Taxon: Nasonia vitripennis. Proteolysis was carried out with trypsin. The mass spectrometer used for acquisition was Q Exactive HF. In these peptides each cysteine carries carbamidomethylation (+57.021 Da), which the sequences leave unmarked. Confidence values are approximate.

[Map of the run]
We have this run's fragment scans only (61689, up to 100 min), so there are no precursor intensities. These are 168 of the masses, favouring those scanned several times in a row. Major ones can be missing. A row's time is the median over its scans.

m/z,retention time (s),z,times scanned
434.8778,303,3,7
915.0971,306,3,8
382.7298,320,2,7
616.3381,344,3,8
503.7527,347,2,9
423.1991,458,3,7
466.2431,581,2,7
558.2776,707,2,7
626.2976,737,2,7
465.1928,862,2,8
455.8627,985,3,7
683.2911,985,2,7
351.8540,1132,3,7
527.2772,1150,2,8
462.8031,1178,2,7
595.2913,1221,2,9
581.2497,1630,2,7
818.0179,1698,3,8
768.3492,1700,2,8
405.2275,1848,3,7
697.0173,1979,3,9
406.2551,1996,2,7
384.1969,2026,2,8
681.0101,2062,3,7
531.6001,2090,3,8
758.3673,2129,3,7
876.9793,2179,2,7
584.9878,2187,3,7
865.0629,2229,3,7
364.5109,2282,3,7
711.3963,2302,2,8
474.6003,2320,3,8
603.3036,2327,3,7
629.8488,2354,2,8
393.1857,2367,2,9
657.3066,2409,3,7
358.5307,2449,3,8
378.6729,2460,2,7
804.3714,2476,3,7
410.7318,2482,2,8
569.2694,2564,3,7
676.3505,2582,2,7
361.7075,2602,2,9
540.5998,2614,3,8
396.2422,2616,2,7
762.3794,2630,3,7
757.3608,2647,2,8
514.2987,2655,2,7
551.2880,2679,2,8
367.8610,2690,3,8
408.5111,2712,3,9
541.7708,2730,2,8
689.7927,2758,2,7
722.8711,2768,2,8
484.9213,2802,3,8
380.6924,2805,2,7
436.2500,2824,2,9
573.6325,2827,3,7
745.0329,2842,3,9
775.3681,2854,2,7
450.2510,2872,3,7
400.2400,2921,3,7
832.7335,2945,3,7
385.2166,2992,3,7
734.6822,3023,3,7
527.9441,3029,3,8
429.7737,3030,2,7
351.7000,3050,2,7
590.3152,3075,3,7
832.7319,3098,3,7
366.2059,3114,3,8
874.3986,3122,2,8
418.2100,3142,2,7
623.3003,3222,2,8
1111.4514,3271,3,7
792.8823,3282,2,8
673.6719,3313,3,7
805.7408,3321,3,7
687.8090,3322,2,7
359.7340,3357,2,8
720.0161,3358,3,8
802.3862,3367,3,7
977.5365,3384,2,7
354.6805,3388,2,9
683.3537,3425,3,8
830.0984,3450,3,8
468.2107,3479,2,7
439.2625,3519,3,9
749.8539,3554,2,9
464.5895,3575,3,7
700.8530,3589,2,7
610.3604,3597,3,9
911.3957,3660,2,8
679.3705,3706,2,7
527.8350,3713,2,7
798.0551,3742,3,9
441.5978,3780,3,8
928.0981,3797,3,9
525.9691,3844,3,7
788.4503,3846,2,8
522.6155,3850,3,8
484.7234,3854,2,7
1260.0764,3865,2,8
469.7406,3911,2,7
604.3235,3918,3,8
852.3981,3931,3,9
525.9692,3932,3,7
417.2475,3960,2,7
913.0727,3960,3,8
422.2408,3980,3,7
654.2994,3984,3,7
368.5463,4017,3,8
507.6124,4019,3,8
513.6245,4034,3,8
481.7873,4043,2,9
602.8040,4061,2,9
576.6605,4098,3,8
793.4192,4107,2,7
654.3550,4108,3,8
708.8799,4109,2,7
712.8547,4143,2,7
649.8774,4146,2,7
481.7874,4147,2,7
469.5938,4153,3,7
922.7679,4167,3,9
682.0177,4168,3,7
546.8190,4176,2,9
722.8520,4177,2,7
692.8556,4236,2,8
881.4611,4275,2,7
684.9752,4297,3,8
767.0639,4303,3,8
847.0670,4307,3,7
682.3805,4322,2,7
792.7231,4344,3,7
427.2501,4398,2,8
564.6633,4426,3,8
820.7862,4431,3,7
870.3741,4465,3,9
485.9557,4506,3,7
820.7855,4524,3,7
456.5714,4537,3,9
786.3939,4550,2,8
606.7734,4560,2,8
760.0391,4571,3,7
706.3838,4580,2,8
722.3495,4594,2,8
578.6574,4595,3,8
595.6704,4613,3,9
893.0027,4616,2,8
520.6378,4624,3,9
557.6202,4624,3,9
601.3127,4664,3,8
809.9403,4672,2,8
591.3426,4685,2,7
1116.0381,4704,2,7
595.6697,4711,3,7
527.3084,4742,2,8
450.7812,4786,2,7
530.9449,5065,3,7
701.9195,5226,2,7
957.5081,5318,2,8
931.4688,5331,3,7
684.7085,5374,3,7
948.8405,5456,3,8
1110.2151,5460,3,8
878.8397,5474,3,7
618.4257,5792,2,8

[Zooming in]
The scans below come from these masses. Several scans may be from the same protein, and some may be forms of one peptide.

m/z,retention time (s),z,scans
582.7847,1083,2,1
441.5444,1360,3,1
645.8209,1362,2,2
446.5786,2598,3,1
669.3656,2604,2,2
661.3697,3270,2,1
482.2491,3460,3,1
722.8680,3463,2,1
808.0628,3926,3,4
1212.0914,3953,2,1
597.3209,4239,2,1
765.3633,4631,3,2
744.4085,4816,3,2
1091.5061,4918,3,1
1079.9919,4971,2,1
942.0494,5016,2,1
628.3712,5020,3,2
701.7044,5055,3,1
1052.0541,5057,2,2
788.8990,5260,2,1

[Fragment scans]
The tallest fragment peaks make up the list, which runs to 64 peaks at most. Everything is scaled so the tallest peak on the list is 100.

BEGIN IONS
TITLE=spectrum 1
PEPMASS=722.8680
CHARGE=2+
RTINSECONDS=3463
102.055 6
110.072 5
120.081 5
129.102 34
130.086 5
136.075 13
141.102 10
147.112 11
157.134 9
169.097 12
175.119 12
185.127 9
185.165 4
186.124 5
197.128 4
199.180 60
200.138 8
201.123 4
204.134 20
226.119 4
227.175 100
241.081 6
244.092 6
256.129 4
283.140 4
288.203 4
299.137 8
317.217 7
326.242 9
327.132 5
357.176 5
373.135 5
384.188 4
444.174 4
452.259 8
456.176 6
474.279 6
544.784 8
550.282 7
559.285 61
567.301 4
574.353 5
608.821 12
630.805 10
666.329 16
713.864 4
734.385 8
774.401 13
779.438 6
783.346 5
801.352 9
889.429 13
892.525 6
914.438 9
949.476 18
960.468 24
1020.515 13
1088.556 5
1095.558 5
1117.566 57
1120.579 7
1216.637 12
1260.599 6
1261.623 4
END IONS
Interpretation: LAGDKADNWWLR
Probability: 99%
From: Bifunctional purine biosynthesis protein ATIC (100116524, A0A7M7GCM5)
Fragment assignments:
175.119	y(1)
288.203	y(2)
474.279	y(3)
774.401	y(5)
889.429	y(6)
960.468	y(7)
1088.556	y(8)
544.784	y(8)++
1260.599	y(10)
630.805	y(10)++
666.329	y(11)++
185.127	b(2)
357.176	b(4)
384.188	b(8)-H2O++
157.134	a(2)
713.864	parent-H2O++
Apparently also in the isolation window: LIVPASQCGSLIGK (2+, m/z 721.91): y(1) 147.112, y(2) 204.134, b(2) 227.175, y(3) 317.217, b(3) 326.242, y(6) 574.353, y(7) 734.385, y(9) 949.476, y(10) 1020.515, y(11) 1117.566, y(12) 1216.637

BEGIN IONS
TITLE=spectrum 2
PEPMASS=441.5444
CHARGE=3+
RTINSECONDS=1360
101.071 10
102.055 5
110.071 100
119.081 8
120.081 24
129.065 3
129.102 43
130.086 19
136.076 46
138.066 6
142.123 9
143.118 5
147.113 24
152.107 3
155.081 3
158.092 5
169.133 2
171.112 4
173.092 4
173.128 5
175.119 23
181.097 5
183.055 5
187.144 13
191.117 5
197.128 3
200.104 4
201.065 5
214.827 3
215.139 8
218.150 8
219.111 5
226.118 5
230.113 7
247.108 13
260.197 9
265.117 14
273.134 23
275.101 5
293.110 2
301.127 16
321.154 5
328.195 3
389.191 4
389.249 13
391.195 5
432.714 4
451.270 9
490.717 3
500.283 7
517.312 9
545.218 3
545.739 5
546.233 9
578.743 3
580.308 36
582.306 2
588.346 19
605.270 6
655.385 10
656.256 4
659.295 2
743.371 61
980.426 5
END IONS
Interpretation: LTQADKDDW[Dioxidation]AK
Probability: 35%
Close rivals: something else, probability 65%
From: Bifunctional purine biosynthesis protein ATIC (100116524, A0A7M7GCM5), if the peptide is right
Fragment assignments:
147.113	y(1)
218.150	y(2)
980.426	y(8)
490.717	y(8)++
605.270	y(10)++
215.139	b(2)
129.102	y(1)-H2O
130.086	y(1)-NH3
545.739	y(9)-H2O++
546.233	y(9)-NH3++
197.128	b(2)-H2O
187.144	a(2)
101.071	Q immonium

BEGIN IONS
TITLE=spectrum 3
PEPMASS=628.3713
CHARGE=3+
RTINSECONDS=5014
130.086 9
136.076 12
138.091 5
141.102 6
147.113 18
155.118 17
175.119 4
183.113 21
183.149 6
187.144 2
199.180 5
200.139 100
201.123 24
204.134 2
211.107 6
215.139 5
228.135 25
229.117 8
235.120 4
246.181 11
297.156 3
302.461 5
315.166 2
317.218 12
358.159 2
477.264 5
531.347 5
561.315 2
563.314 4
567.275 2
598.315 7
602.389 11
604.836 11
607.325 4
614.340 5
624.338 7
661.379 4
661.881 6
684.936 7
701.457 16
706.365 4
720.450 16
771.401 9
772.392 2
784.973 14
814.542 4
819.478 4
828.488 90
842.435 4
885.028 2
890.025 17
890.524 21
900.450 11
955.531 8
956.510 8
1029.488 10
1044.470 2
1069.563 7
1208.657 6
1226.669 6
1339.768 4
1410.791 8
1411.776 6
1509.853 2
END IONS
Interpretation: NLSEAGLRDLIVATIAVK
Probability: 99%
From: Bifunctional purine biosynthesis protein ATIC (100116524, A0A7M7GCM5)
Fragment assignments:
147.113	y(1)
246.181	y(2)
317.218	y(3)
531.347	y(5)
602.389	y(6)
701.457	y(7)
814.542	y(8)
684.936	y(13)++
720.450	y(14)++
784.973	y(15)++
828.488	y(16)++
885.028	y(17)++
228.135	b(2)
315.166	b(3)
1069.563	b(10)
130.086	y(1)-NH3
211.107	b(2)-NH3
297.156	b(3)-H2O
200.139	a(2)
183.113	internal LS-H2O
187.144	internal TI-CO
201.123	internal LS
215.139	internal TI
229.117	internal DL

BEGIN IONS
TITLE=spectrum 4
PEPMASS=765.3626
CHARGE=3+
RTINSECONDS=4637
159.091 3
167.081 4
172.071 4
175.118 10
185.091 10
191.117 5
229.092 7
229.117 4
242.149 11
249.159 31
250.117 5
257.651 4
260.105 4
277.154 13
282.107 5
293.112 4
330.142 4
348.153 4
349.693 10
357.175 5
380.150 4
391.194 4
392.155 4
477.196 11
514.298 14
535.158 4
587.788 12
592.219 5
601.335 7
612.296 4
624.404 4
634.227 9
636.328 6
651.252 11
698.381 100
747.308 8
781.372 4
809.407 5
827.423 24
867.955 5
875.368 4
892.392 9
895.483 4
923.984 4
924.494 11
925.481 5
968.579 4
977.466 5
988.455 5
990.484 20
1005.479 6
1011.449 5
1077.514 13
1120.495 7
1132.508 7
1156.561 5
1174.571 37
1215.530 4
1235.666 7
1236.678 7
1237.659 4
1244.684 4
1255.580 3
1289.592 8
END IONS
Interpretation: NGGYCVLQIDPSYEPSPIER
Probability: 99%
From: Bifunctional purine biosynthesis protein ATIC (100116524, A0A7M7GCM5)
Fragment assignments:
175.118	y(1)
514.298	y(4)
257.651	y(4)++
698.381	y(6)
349.693	y(6)++
827.423	y(7)
990.484	y(8)
1077.514	y(9)
1174.571	y(10)
587.788	y(10)++
1289.592	y(11)
172.071	b(2)
229.092	b(3)
392.155	b(4)
651.252	b(6)
892.392	b(8)
1005.479	b(9)
1120.495	b(10)
809.407	y(7)-H2O
1156.561	y(10)-H2O
535.158	b(5)-NH3
634.227	b(6)-NH3
747.308	b(7)-NH3
875.368	b(8)-NH3
988.455	b(9)-NH3
167.081	internal PS-H2O
185.091	internal PS
229.117	internal ID
242.149	internal LQ
260.105	internal CV
293.112	internal YE
330.142	internal PSY-H2O
348.153	internal PSY
357.175	internal QID
477.196	internal PSYE

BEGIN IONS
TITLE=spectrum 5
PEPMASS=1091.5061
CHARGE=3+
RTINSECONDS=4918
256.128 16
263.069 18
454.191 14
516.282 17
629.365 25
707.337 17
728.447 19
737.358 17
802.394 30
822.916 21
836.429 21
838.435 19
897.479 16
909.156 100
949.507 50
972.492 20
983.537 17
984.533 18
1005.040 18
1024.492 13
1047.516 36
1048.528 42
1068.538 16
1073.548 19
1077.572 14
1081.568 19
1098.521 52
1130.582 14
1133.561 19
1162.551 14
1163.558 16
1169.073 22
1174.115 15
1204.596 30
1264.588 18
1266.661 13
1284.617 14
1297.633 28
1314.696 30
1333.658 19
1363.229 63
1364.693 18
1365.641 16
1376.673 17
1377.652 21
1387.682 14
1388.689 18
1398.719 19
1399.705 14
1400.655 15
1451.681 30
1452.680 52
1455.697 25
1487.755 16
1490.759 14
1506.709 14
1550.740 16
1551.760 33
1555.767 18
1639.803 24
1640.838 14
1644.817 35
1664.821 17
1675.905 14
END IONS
Interpretation: DM[Oxidation]EESAWAAMYEVVPEKLTQADKDDWAK
Probability: 90%
From: Bifunctional purine biosynthesis protein ATIC (100116524, A0A7M7GCM5)
Fragment assignments:
1644.817	y(14)
822.916	y(14)++
1133.561	y(19)++
1169.073	y(20)++
1204.596	y(21)++
1297.633	y(22)++
1376.673	y(24)++
263.069	b(2)

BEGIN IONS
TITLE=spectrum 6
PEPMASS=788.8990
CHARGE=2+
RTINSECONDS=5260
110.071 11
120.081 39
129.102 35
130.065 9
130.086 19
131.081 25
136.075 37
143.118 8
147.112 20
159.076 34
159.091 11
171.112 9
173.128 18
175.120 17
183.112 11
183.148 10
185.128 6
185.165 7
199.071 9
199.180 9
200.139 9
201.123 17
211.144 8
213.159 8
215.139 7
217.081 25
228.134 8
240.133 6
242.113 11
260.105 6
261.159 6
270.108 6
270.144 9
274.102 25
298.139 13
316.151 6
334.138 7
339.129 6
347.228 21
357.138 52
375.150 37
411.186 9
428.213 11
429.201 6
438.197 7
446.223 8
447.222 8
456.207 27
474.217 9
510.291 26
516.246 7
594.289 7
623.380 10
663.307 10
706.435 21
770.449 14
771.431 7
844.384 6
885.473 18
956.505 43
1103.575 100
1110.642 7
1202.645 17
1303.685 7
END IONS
Interpretation: SADTVFADFLYSIK
Probability: 99%
From: Protein VAC14 homolog (100122350, A0A7M7G7B4)
Fragment assignments:
147.112	y(1)
347.228	y(3)
510.291	y(4)
623.380	y(5)
770.449	y(6)
885.473	y(7)
956.505	y(8)
1103.575	y(9)
1202.645	y(10)
1303.685	y(11)
159.076	b(2)
274.102	b(3)
375.150	b(4)
474.217	b(5)
129.102	y(1)-H2O
130.086	y(1)-NH3
357.138	b(4)-H2O
456.207	b(5)-H2O
131.081	a(2)
446.223	a(5)
173.128	internal TV-CO
183.112	internal TV-H2O
199.071	internal DT-H2O
201.123	internal TV
217.081	internal DT
261.159	internal FL
298.139	internal DTV-H2O
316.151	internal DTV
334.138	internal FAD
447.222	internal ADFL
120.081	F immonium
136.075	Y immonium

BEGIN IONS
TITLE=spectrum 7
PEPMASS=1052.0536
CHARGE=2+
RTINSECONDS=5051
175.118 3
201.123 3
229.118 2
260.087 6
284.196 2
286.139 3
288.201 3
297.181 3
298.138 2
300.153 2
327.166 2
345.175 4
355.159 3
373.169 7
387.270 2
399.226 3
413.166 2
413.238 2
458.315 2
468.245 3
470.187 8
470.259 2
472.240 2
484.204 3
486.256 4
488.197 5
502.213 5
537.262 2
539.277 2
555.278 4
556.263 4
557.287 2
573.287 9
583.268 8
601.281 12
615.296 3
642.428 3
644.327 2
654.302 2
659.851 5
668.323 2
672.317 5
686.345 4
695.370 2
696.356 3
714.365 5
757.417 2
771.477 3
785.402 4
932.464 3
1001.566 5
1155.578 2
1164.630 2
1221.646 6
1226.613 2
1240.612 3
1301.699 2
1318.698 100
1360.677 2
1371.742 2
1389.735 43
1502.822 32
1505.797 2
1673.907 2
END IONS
Interpretation: EVSDGIIAPGYTEEALAVLR
Probability: 99%
From: Bifunctional purine biosynthesis protein ATIC (100116524, A0A7M7GCM5)
Fragment assignments:
175.118	y(1)
288.201	y(2)
387.270	y(3)
642.428	y(6)
771.477	y(7)
1001.566	y(9)
1164.630	y(10)
1221.646	y(11)
1318.698	y(12)
659.851	y(12)++
1389.735	y(13)
695.370	y(13)++
1502.822	y(14)
229.118	b(2)
488.197	b(5)
601.281	b(6)
714.365	b(7)
785.402	b(8)
298.138	b(3)-H2O
413.166	b(4)-H2O
470.187	b(5)-H2O
583.268	b(6)-H2O
696.356	b(7)-H2O
201.123	a(2)
573.287	a(6)
260.087	internal SDG
284.196	internal GII
286.139	internal DGI
373.169	internal SDGI
399.226	internal DGII

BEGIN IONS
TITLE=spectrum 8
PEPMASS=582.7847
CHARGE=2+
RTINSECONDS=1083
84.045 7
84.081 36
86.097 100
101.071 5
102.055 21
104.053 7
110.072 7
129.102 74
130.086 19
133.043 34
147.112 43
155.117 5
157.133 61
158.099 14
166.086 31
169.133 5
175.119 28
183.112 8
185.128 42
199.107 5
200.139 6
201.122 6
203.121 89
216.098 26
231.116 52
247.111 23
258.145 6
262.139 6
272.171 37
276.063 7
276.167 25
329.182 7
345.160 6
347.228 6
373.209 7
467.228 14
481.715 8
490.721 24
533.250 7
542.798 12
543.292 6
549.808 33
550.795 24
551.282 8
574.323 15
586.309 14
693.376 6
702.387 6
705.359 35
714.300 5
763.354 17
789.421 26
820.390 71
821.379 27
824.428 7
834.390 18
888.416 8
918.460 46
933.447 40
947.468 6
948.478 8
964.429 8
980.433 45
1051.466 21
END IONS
Interpretation: LACDTEQTVK
Probability: 99%
From: Protein VAC14 homolog (100122350, A0A7M7G7B4)
Fragment assignments:
147.112	y(1)
347.228	y(3)
980.433	y(8)
490.721	y(8)++
1051.466	y(9)
185.128	b(2)
345.160	b(3)
129.102	y(1)-H2O
130.086	y(1)-NH3
481.715	y(8)-H2O++
157.133	a(2)
329.182	internal QTV
84.045	E-H2O immonium
84.081	K-NH3 immonium
86.097	L/I immonium
101.071	Q immonium
102.055	E immonium
133.043	C(cam) immonium

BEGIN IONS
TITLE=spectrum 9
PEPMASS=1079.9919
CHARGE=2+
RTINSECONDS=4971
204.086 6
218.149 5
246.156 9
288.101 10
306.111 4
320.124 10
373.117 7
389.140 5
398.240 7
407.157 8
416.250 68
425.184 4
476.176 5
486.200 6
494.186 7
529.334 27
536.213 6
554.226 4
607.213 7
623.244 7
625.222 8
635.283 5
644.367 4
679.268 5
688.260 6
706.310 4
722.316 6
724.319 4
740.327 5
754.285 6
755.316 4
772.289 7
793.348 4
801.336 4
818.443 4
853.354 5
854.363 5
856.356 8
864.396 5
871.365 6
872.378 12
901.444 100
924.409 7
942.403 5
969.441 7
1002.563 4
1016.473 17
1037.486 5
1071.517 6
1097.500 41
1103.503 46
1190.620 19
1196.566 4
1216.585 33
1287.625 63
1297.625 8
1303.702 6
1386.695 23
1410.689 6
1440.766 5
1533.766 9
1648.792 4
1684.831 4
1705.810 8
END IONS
Interpretation: MSSFGDFVALSDPCDLPTAK at M+1
Probability: 99%
From: Bifunctional purine biosynthesis protein ATIC (100116524, A0A7M7GCM5)
Fragment assignments:
218.149	y(2)
416.250	y(4)
529.334	y(5)
644.367	y(6)
901.444	y(8)
1016.473	y(9)
1103.503	y(10)
1216.585	y(11)
1287.625	y(12)
1386.695	y(13)
1533.766	y(14)
1648.792	y(15)
1705.810	y(16)
306.111	b(3)
625.222	b(6)
772.289	b(7)
871.365	b(8)
942.403	b(9)
398.240	y(4)-H2O
288.101	b(3)-H2O
607.213	b(6)-H2O
754.285	b(7)-H2O
853.354	b(8)-H2O
1037.486	b(10)-H2O
320.124	internal FGD
373.117	internal DPC
407.157	internal SFGD
486.200	internal PCDL
854.363	b(8)-H2O M+1

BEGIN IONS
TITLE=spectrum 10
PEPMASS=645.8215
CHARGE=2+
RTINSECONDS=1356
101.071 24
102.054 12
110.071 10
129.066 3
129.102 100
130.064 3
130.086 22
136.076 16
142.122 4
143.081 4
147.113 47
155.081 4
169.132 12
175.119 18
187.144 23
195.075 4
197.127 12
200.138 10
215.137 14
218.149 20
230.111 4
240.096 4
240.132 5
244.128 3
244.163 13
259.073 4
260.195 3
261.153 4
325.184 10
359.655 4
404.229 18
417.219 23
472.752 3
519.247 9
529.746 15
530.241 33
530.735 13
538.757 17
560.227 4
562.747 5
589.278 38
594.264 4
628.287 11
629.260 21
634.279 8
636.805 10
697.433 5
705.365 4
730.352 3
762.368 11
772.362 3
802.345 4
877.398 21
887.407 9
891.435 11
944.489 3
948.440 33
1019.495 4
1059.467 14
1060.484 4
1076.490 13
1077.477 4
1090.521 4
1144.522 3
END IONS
Interpretation: LTQADKDDWAK
Probability: 99%
From: Bifunctional purine biosynthesis protein ATIC (100116524, A0A7M7GCM5)
Fragment assignments:
147.113	y(1)
218.149	y(2)
404.229	y(3)
519.247	y(4)
634.279	y(5)
762.368	y(6)
877.398	y(7)
948.440	y(8)
1076.490	y(9)
538.757	y(9)++
589.278	y(10)++
215.137	b(2)
887.407	b(8)
1144.522	b(10)
129.102	y(1)-H2O
130.086	y(1)-NH3
200.138	y(2)-H2O
1059.467	y(9)-NH3
529.746	y(9)-H2O++
530.241	y(9)-NH3++
197.127	b(2)-H2O
325.184	b(3)-H2O
187.144	a(2)
636.805	parent-H2O++
230.111	internal TQ
244.128	internal DK
101.071	Q immonium

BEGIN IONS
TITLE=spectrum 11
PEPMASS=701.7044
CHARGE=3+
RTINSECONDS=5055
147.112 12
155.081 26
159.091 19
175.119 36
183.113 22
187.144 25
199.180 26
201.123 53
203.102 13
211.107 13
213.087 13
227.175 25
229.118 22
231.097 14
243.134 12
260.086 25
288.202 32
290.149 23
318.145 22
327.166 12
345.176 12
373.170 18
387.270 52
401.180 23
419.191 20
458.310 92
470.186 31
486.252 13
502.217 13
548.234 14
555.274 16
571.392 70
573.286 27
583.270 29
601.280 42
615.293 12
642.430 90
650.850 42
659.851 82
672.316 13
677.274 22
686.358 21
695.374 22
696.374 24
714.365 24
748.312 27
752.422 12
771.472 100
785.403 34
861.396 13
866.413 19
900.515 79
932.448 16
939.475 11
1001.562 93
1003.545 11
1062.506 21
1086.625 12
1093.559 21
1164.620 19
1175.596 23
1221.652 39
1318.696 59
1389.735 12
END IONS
The same neutral mass as scan 7, at another charge and at about the same time. Recurring here: scan 7's y(7), y(9), y(10), y(11), y(12), y(12)++, y(13) and y(13)++.
Interpretation: EVSDGIIAPGYTEEALAVLR
Probability: 99%
From: Bifunctional purine biosynthesis protein ATIC (100116524, A0A7M7GCM5)
Fragment assignments:
175.119	y(1)
288.202	y(2)
387.270	y(3)
458.310	y(4)
571.392	y(5)
642.430	y(6)
771.472	y(7)
900.515	y(8)
1001.562	y(9)
1164.620	y(10)
1221.652	y(11)
1318.696	y(12)
659.851	y(12)++
1389.735	y(13)
695.374	y(13)++
229.118	b(2)
601.280	b(6)
714.365	b(7)
785.403	b(8)
939.475	b(10)
650.850	y(12)-H2O++
211.107	b(2)-H2O
470.186	b(5)-H2O
583.270	b(6)-H2O
201.123	a(2)
573.286	a(6)
155.081	internal PG
199.180	internal II-CO
203.102	internal TE-CO
213.087	internal TE-H2O
227.175	internal II
231.097	internal TE
260.086	internal SDG
318.145	internal PGY
373.170	internal SDGI
419.191	internal PGYT
548.234	internal PGYTE
677.274	internal PGYTEE

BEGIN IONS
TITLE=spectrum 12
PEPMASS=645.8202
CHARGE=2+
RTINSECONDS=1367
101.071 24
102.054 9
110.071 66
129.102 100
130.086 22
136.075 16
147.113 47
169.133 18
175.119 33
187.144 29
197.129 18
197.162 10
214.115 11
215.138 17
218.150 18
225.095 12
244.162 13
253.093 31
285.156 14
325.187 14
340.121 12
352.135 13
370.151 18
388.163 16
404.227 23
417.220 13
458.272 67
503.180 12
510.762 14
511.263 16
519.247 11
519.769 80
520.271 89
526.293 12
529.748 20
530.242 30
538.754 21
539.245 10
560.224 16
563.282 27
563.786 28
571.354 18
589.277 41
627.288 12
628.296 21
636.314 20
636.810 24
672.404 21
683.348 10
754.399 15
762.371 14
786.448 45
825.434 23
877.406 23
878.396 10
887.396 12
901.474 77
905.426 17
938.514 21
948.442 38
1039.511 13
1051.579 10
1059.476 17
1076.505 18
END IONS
Same precursor as scan 10 and at about the same time. Recurring here: scan 10's y(2), y(3), y(6), y(7), y(8), y(9), y(9)++ and y(10)++.
Interpretation: LTQADKDDWAK
Probability: 99%
From: Bifunctional purine biosynthesis protein ATIC (100116524, A0A7M7GCM5)
Fragment assignments:
147.113	y(1)
218.150	y(2)
404.227	y(3)
762.371	y(6)
877.406	y(7)
948.442	y(8)
1076.505	y(9)
538.754	y(9)++
589.277	y(10)++
215.138	b(2)
129.102	y(1)-H2O
130.086	y(1)-NH3
1059.476	y(9)-NH3
529.748	y(9)-H2O++
530.242	y(9)-NH3++
197.129	b(2)-H2O
325.187	b(3)-H2O
187.144	a(2)
636.810	parent-H2O++
101.071	Q immonium
Apparently also in the isolation window: YSHDNTLPVSR (2+, m/z 644.82): y(1) 175.119, b(3) 388.163, y(4) 458.272, y(5) 571.354, y(6) 672.404, y(7) 786.448, y(8) 901.474

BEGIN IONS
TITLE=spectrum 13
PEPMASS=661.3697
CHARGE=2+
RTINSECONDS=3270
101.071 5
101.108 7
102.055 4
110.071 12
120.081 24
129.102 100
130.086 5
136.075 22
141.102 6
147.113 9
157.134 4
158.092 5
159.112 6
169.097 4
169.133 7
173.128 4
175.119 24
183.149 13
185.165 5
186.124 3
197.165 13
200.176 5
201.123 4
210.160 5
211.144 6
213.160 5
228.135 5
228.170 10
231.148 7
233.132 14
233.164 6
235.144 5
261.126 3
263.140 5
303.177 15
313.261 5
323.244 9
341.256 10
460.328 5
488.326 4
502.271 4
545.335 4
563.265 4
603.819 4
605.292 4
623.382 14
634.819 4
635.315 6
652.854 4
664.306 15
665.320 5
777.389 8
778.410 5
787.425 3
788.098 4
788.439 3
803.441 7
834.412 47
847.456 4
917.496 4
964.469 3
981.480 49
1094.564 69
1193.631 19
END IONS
Interpretation: KVLFGLTMEQR
Probability: 99%
From: Bifunctional purine biosynthesis protein ATIC (100116524, A0A7M7GCM5)
Fragment assignments:
175.119	y(1)
303.177	y(2)
563.265	y(4)
664.306	y(5)
777.389	y(6)
834.412	y(7)
981.480	y(8)
1094.564	y(9)
1193.631	y(10)
228.170	b(2)
341.256	b(3)
488.326	b(4)
158.092	y(1)-NH3
210.160	b(2)-H2O
211.144	b(2)-NH3
323.244	b(3)-H2O
101.108	a(1)
200.176	a(2)
313.261	a(3)
460.328	a(4)
652.854	parent-NH3++
185.165	internal VL-CO
213.160	internal VL
101.071	Q immonium
102.055	E immonium
120.081	F immonium

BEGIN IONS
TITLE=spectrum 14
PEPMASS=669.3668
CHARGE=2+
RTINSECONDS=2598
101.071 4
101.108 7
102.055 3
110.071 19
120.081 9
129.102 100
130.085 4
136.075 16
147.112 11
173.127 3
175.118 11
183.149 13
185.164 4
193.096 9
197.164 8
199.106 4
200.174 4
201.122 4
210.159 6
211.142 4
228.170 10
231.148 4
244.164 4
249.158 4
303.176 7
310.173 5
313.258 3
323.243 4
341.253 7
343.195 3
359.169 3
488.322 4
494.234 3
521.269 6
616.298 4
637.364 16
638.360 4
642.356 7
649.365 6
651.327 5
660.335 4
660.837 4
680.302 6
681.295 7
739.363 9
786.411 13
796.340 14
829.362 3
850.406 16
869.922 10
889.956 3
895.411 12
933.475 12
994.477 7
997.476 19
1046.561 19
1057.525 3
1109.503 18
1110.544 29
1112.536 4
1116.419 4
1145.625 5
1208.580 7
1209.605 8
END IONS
Compared with scan 13, the neutral mass is about 15.99 Da heavier. The peaks in common include scan 13's b(2), b(3), b(4), y(1) and y(2). Shifted by that mass: that scan's y(5) to 680.302, y(7) to 850.406, y(8) to 997.476.
Interpretation: KVLFGLTM[Oxidation]EQR
Probability: 99%
From: Bifunctional purine biosynthesis protein ATIC (100116524, A0A7M7GCM5)
Fragment assignments:
175.118	y(1)
303.176	y(2)
680.302	y(5)
850.406	y(7)
997.476	y(8)
228.170	b(2)
341.253	b(3)
488.322	b(4)
786.411	y(7)-CH4SO
933.475	y(8)-CH4SO
1046.561	y(9)-CH4SO
1145.625	y(10)-CH4SO
210.159	b(2)-H2O
211.142	b(2)-NH3
323.243	b(3)-H2O
101.108	a(1)
200.174	a(2)
313.258	a(3)
637.364	parent-CH4SO++
101.071	Q immonium
102.055	E immonium
120.081	F immonium
Apparently also in the isolation window: KVDVVSCVMGSR (2+, m/z 668.84): b(3) 343.195, y(7) 796.340, y(8) 895.411, y(9) 994.477, y(10) 1109.503, y(11) 1208.580

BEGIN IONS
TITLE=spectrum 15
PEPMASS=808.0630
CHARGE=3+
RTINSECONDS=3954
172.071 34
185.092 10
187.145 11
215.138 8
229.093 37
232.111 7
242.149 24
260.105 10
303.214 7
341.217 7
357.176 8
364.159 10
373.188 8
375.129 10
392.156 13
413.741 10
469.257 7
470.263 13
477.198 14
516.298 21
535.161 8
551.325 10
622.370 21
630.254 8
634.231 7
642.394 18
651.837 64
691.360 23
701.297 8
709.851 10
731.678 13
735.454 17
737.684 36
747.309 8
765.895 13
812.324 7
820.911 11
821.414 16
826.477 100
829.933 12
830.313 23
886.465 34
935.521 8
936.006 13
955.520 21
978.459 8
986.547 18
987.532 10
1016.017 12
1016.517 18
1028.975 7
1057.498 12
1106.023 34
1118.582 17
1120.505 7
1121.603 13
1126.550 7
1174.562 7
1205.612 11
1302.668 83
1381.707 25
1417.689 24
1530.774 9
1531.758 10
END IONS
Relative to scan 4, the neutral mass is about 128.10 Da heavier. Shared peaks include scan 4's b(2), b(3), b(4) and b(10). Shifted by that mass, divided by the ion's charge: that scan's y(1) to 303.214 (y(2) here), y(4) to 642.394 (y(5) here), y(6) to 826.477 (y(7) here), y(6)++ to 413.741 (y(7)++ here), y(7) to 955.520 (y(8) here).
Interpretation: NGGYCVLQIDPSYEPSPIERK
Probability: 99%
From: Bifunctional purine biosynthesis protein ATIC (100116524, A0A7M7GCM5)
Fragment assignments:
303.214	y(2)
642.394	y(5)
826.477	y(7)
413.741	y(7)++
955.520	y(8)
1118.582	y(9)
1205.612	y(10)
1302.668	y(11)
651.837	y(11)++
1417.689	y(12)
1530.774	y(13)
765.895	y(13)++
886.465	y(15)++
936.006	y(16)++
1016.017	y(17)++
172.071	b(2)
229.093	b(3)
392.156	b(4)
1120.505	b(10)
469.257	y(8)-H2O++
820.911	y(14)-H2O++
821.414	y(14)-NH3++
375.129	b(4)-NH3
535.161	b(5)-NH3
634.231	b(6)-NH3
747.309	b(7)-NH3
364.159	a(4)
185.092	internal PS
232.111	internal CV-CO
242.149	internal LQ
260.105	internal CV
341.217	internal VLQ
357.176	internal QID
373.188	internal CVL
477.198	internal PSYE
1016.517	y(17)++ M+1
Apparently also in the isolation window: ITPGTGGMEAEPYGEEALAFTRK (3+, m/z 809.06): b(2) 215.138, b(5) 470.263, y(4) 551.325, y(5) 622.370, y(6) 735.454, y(12) 1381.707

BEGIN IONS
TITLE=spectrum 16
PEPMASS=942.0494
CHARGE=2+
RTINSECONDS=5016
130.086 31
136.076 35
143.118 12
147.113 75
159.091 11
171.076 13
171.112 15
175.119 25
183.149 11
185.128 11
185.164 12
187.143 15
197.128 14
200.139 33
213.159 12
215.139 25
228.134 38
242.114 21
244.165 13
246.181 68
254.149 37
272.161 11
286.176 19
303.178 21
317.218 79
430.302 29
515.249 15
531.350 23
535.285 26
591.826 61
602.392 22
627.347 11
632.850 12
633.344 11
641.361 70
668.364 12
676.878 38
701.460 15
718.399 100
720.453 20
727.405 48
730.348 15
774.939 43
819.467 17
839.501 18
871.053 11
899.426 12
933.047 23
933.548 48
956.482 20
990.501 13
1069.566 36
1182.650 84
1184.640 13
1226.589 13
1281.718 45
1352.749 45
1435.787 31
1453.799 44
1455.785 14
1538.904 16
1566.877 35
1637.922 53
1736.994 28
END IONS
Same neutral mass as scan 3, at another charge and at about the same time. Recurring here: scan 3's b(10), y(1), y(2), y(3), y(5), y(6), y(7) and y(14)++.
Interpretation: NLSEAGLRDLIVATIAVK
Probability: 99%
From: Bifunctional purine biosynthesis protein ATIC (100116524, A0A7M7GCM5)
Fragment assignments:
147.113	y(1)
246.181	y(2)
317.218	y(3)
430.302	y(4)
531.350	y(5)
602.392	y(6)
701.460	y(7)
720.453	y(14)++
228.134	b(2)
515.249	b(5)
956.482	b(9)
1069.566	b(10)
535.285	b(10)++
1182.650	b(11)
591.826	b(11)++
1281.718	b(12)
641.361	b(12)++
1352.749	b(13)
676.878	b(13)++
1453.799	b(14)
727.405	b(14)++
1566.877	b(15)
1637.922	b(16)
819.467	b(16)++
1736.994	b(17)
130.086	y(1)-NH3
632.850	b(12)-NH3++
668.364	b(13)-NH3++
1435.787	b(14)-H2O
718.399	b(14)-H2O++
774.939	b(15)-H2O++
200.139	a(2)
933.047	parent-H2O++
933.548	parent-NH3++
143.118	internal GL-CO
171.112	internal GL
185.128	internal IA
185.164	internal IV-CO
187.143	internal TI-CO
197.128	internal TI-H2O
213.159	internal IV
215.139	internal TI
254.149	internal VAT-H2O
272.161	internal VAT
286.176	internal ATI

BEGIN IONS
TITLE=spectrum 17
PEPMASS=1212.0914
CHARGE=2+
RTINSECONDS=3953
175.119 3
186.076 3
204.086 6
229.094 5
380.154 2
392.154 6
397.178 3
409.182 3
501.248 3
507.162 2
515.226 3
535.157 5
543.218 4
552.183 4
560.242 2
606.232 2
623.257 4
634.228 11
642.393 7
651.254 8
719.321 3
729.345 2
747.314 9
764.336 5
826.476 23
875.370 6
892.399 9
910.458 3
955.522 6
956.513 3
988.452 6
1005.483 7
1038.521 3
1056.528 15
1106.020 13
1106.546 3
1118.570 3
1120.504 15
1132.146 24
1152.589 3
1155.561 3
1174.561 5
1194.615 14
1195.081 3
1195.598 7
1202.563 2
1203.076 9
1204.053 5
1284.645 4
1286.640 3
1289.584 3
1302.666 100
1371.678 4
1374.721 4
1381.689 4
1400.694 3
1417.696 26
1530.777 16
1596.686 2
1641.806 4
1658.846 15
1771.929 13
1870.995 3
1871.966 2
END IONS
Interpretation: NGGYCVLQIDPSYEPSPIERK at M+1
Probability: 99%
From: Bifunctional purine biosynthesis protein ATIC (100116524, A0A7M7GCM5)
Fragment assignments:
642.393	y(5)
826.476	y(7)
955.522	y(8)
1118.570	y(9)
1302.666	y(11)
1417.696	y(12)
1530.777	y(13)
1658.846	y(14)
1771.929	y(15)
1870.995	y(16)
229.094	b(3)
392.154	b(4)
552.183	b(5)
651.254	b(6)
764.336	b(7)
892.399	b(8)
1005.483	b(9)
1120.504	b(10)
1596.686	b(14)
1284.645	y(11)-H2O
1641.806	y(14)-NH3
535.157	b(5)-NH3
634.228	b(6)-NH3
747.314	b(7)-NH3
875.370	b(8)-NH3
988.452	b(9)-NH3
623.257	a(6)
1202.563	parent-H2O++
1203.076	parent-NH3++
501.248	internal CVLQ

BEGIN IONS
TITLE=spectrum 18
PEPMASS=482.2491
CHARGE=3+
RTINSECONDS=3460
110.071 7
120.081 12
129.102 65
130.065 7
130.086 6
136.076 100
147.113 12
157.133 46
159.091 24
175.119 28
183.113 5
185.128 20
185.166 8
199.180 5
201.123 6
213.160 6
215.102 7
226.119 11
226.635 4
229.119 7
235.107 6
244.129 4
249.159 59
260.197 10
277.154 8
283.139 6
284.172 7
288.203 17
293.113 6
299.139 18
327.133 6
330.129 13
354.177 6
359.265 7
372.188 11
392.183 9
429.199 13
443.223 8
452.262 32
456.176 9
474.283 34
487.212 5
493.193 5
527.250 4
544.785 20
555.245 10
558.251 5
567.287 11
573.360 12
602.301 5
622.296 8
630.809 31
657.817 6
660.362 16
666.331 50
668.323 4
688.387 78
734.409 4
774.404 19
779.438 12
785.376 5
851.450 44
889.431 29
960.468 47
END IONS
Same neutral mass as scan 1, in a different charge state and at about the same time. Shared peaks include that scan's y(2), y(3), y(5), y(6), y(7), y(8)++, y(10)++ and y(11)++.
Interpretation: LAGDKADNWWLR
Probability: 99%
From: Bifunctional purine biosynthesis protein ATIC (100116524, A0A7M7GCM5)
Fragment assignments:
175.119	y(1)
288.203	y(2)
474.283	y(3)
660.362	y(4)
774.404	y(5)
889.431	y(6)
960.468	y(7)
544.785	y(8)++
602.301	y(9)++
630.809	y(10)++
666.331	y(11)++
185.128	b(2)
785.376	b(8)
622.296	y(10)-NH3++
657.817	y(11)-NH3++
157.133	a(2)
372.188	internal AGDK
487.212	internal NWW
159.091	W immonium
Apparently also in the isolation window: YYEVILVDPAHK (3+, m/z 482.92): y(1) 147.113, y(2) 284.172, b(2) 327.133, y(4) 452.262, b(3) 456.176, b(4) 555.245, y(5) 567.287, y(7) 779.438

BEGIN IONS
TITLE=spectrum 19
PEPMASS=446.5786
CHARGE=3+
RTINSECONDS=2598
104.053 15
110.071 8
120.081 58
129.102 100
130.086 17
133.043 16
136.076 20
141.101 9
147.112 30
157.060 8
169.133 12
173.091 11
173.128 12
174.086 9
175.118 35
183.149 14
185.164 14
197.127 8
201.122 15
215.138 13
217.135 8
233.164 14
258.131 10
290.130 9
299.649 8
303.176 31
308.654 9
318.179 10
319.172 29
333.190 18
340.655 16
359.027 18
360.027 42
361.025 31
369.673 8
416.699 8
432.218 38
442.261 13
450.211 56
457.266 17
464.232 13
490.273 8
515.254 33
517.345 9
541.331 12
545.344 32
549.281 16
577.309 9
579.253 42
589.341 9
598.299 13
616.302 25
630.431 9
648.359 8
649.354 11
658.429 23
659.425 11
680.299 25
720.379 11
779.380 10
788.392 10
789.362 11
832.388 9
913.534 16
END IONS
The same neutral mass as scan 14, at another charge and at about the same time. Shared peaks include that scan's y(1), y(2) and y(5).
Interpretation: KVLFGLTM[Oxidation]EQR
Probability: 99%
From: Bifunctional purine biosynthesis protein ATIC (100116524, A0A7M7GCM5)
Fragment assignments:
175.118	y(1)
303.176	y(2)
432.218	y(3)
579.253	y(4)
290.130	y(4)++
680.299	y(5)
340.655	y(5)++
545.344	b(5)
658.429	b(6)
515.254	y(4)-CH4SO
258.131	y(4)-CH4SO++
616.302	y(5)-CH4SO
308.654	y(5)-CH4SO++
832.388	y(7)-H2O
416.699	y(7)-H2O++
517.345	a(5)
630.431	a(6)
318.179	internal LFG
104.053	M immonium
120.081	F immonium
Apparently also in the isolation window: KVDVVSCVMGSR (3+, m/z 446.23): y(3) 319.172, b(4) 442.261, y(4) 450.211, b(5) 541.331, y(5) 549.281, b(7) 788.392

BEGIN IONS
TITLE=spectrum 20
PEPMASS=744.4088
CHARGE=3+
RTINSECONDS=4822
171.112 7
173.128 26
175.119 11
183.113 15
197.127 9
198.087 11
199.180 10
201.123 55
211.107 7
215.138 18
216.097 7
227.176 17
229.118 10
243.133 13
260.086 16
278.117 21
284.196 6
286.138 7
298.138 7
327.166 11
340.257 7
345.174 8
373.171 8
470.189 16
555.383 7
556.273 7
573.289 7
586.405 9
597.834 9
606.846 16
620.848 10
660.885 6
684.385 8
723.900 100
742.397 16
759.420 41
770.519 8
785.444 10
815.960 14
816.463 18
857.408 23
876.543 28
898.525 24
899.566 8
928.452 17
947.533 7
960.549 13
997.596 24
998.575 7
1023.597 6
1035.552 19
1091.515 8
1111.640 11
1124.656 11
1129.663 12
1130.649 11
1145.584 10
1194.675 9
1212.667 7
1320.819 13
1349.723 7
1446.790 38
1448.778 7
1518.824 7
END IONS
Relative to scan 7, the neutral mass is about 128.11 Da heavier. Recurring here: that scan's b(2). Moved by the same mass, divided by the ion's charge: scan 7's y(9) to 1129.663 (y(10) here), y(12) to 1446.790 (y(13) here), y(12)++ to 723.900 (y(13)++ here), y(13)++ to 759.420 (y(14)++ here).
Interpretation: EVSDGIIAPGYTEEALAVLRK
Probability: 90%
From: Bifunctional purine biosynthesis protein ATIC (100116524, A0A7M7GCM5)
Fragment assignments:
586.405	y(5)
770.519	y(7)
899.566	y(8)
1129.663	y(10)
1349.723	y(12)
1446.790	y(13)
723.900	y(13)++
759.420	y(14)++
815.960	y(15)++
229.118	b(2)
1111.640	y(10)-H2O
211.107	b(2)-H2O
298.138	b(3)-H2O
470.189	b(5)-H2O
201.123	a(2)
260.086	internal SDG
284.196	internal GII
286.138	internal DGI
373.171	internal SDGI
816.463	y(15)++ M+1
Apparently also in the isolation window: SILKIDDIVNTMQ (2+, m/z 745.41): y(2) 278.117, b(5) 555.383, b(7) 785.444, b(8) 898.525, b(9) 997.596

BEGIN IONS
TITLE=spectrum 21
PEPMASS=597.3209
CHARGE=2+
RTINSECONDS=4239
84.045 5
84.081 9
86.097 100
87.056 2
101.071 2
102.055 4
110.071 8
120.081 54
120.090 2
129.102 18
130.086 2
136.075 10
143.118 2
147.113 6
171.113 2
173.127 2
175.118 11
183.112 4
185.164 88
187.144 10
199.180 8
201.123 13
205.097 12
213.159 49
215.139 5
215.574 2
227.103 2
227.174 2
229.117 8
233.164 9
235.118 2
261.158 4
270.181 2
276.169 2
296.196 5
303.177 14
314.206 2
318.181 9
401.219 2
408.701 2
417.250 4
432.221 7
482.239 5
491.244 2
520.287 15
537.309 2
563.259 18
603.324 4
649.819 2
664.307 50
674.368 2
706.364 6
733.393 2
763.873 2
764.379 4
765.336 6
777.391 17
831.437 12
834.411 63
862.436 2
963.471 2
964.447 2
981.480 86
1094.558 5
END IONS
Relative to scan 13, this peptide measures about 128.10 Da lighter. Shared peaks include scan 13's y(1), y(2), y(4), y(5), y(6), y(7), y(8) and y(9). Moved by the same mass: scan 13's b(3) to 213.159 (b(2) here).
Interpretation: VLFGLTMEQR
Probability: 99%
From: Bifunctional purine biosynthesis protein ATIC (100116524, A0A7M7GCM5)
Fragment assignments:
175.118	y(1)
303.177	y(2)
432.221	y(3)
563.259	y(4)
664.307	y(5)
777.391	y(6)
834.411	y(7)
981.480	y(8)
491.244	y(8)++
1094.558	y(9)
213.159	b(2)
417.250	b(4)
408.701	y(7)-H2O++
963.471	y(8)-H2O
964.447	y(8)-NH3
482.239	y(8)-H2O++
185.164	a(2)
143.118	internal GL-CO
171.113	internal GL
187.144	internal LT-CO
205.097	internal FG
215.139	internal LT
233.164	internal LF-CO
261.158	internal LF
318.181	internal LFG
84.045	E-H2O immonium
86.097	L/I immonium
101.071	Q immonium
102.055	E immonium
120.081	F immonium

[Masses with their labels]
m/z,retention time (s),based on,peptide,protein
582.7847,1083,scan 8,LACDTEQTVK,Protein VAC14 homolog (A0A7M7G7B4)
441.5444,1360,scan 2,LTQADKDDW[Dioxidation]AK (only a guess),"Bifunctional purine biosynthesis protein ATIC (A0A7M7GCM5), if the peptide is right"
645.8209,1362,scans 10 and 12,LTQADKDDWAK,Bifunctional purine biosynthesis protein ATIC (A0A7M7GCM5)
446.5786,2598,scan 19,KVLFGLTM[Oxidation]EQR,Bifunctional purine biosynthesis protein ATIC (A0A7M7GCM5)
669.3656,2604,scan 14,KVLFGLTM[Oxidation]EQR,Bifunctional purine biosynthesis protein ATIC (A0A7M7GCM5)
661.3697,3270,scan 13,KVLFGLTMEQR,Bifunctional purine biosynthesis protein ATIC (A0A7M7GCM5)
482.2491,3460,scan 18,LAGDKADNWWLR,Bifunctional purine biosynthesis protein ATIC (A0A7M7GCM5)
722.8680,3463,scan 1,LAGDKADNWWLR,Bifunctional purine biosynthesis protein ATIC (A0A7M7GCM5)
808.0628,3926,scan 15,NGGYCVLQIDPSYEPSPIERK,Bifunctional purine biosynthesis protein ATIC (A0A7M7GCM5)
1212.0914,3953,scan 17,NGGYCVLQIDPSYEPSPIERK at M+1,Bifunctional purine biosynthesis protein ATIC (A0A7M7GCM5)
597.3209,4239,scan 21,VLFGLTMEQR,Bifunctional purine biosynthesis protein ATIC (A0A7M7GCM5)
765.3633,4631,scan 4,NGGYCVLQIDPSYEPSPIER,Bifunctional purine biosynthesis protein ATIC (A0A7M7GCM5)
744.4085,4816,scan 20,EVSDGIIAPGYTEEALAVLRK,Bifunctional purine biosynthesis protein ATIC (A0A7M7GCM5)
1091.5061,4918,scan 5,DM[Oxidation]EESAWAAMYEVVPEKLTQADKDDWAK,Bifunctional purine biosynthesis protein ATIC (A0A7M7GCM5)
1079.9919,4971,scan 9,MSSFGDFVALSDPCDLPTAK at M+1,Bifunctional purine biosynthesis protein ATIC (A0A7M7GCM5)
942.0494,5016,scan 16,NLSEAGLRDLIVATIAVK,Bifunctional purine biosynthesis protein ATIC (A0A7M7GCM5)
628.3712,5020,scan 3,NLSEAGLRDLIVATIAVK,Bifunctional purine biosynthesis protein ATIC (A0A7M7GCM5)
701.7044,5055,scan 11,EVSDGIIAPGYTEEALAVLR,Bifunctional purine biosynthesis protein ATIC (A0A7M7GCM5)
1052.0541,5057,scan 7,EVSDGIIAPGYTEEALAVLR,Bifunctional purine biosynthesis protein ATIC (A0A7M7GCM5)
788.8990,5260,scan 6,SADTVFADFLYSIK,Protein VAC14 homolog (A0A7M7G7B4)

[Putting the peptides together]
- Scans 1, 3, 4, 5, 7, 9, 10, 11, 12, 13, 14, 15, 16, 17, 18, 19, 20 and 21: 11 peptides of Bifunctional purine biosynthesis protein ATIC (100116524, A0A7M7GCM5). These scans cover residues 312-331, 336-356, 359-389, 409-426, 457-468 and 502-529 of its 592 residues. Scan 2 may belong here too.
- Scans 6 and 8: 2 peptides of Protein VAC14 homolog (100122350, A0A7M7G7B4). These scans cover residues 142-151 and 235-248 of its 695 residues.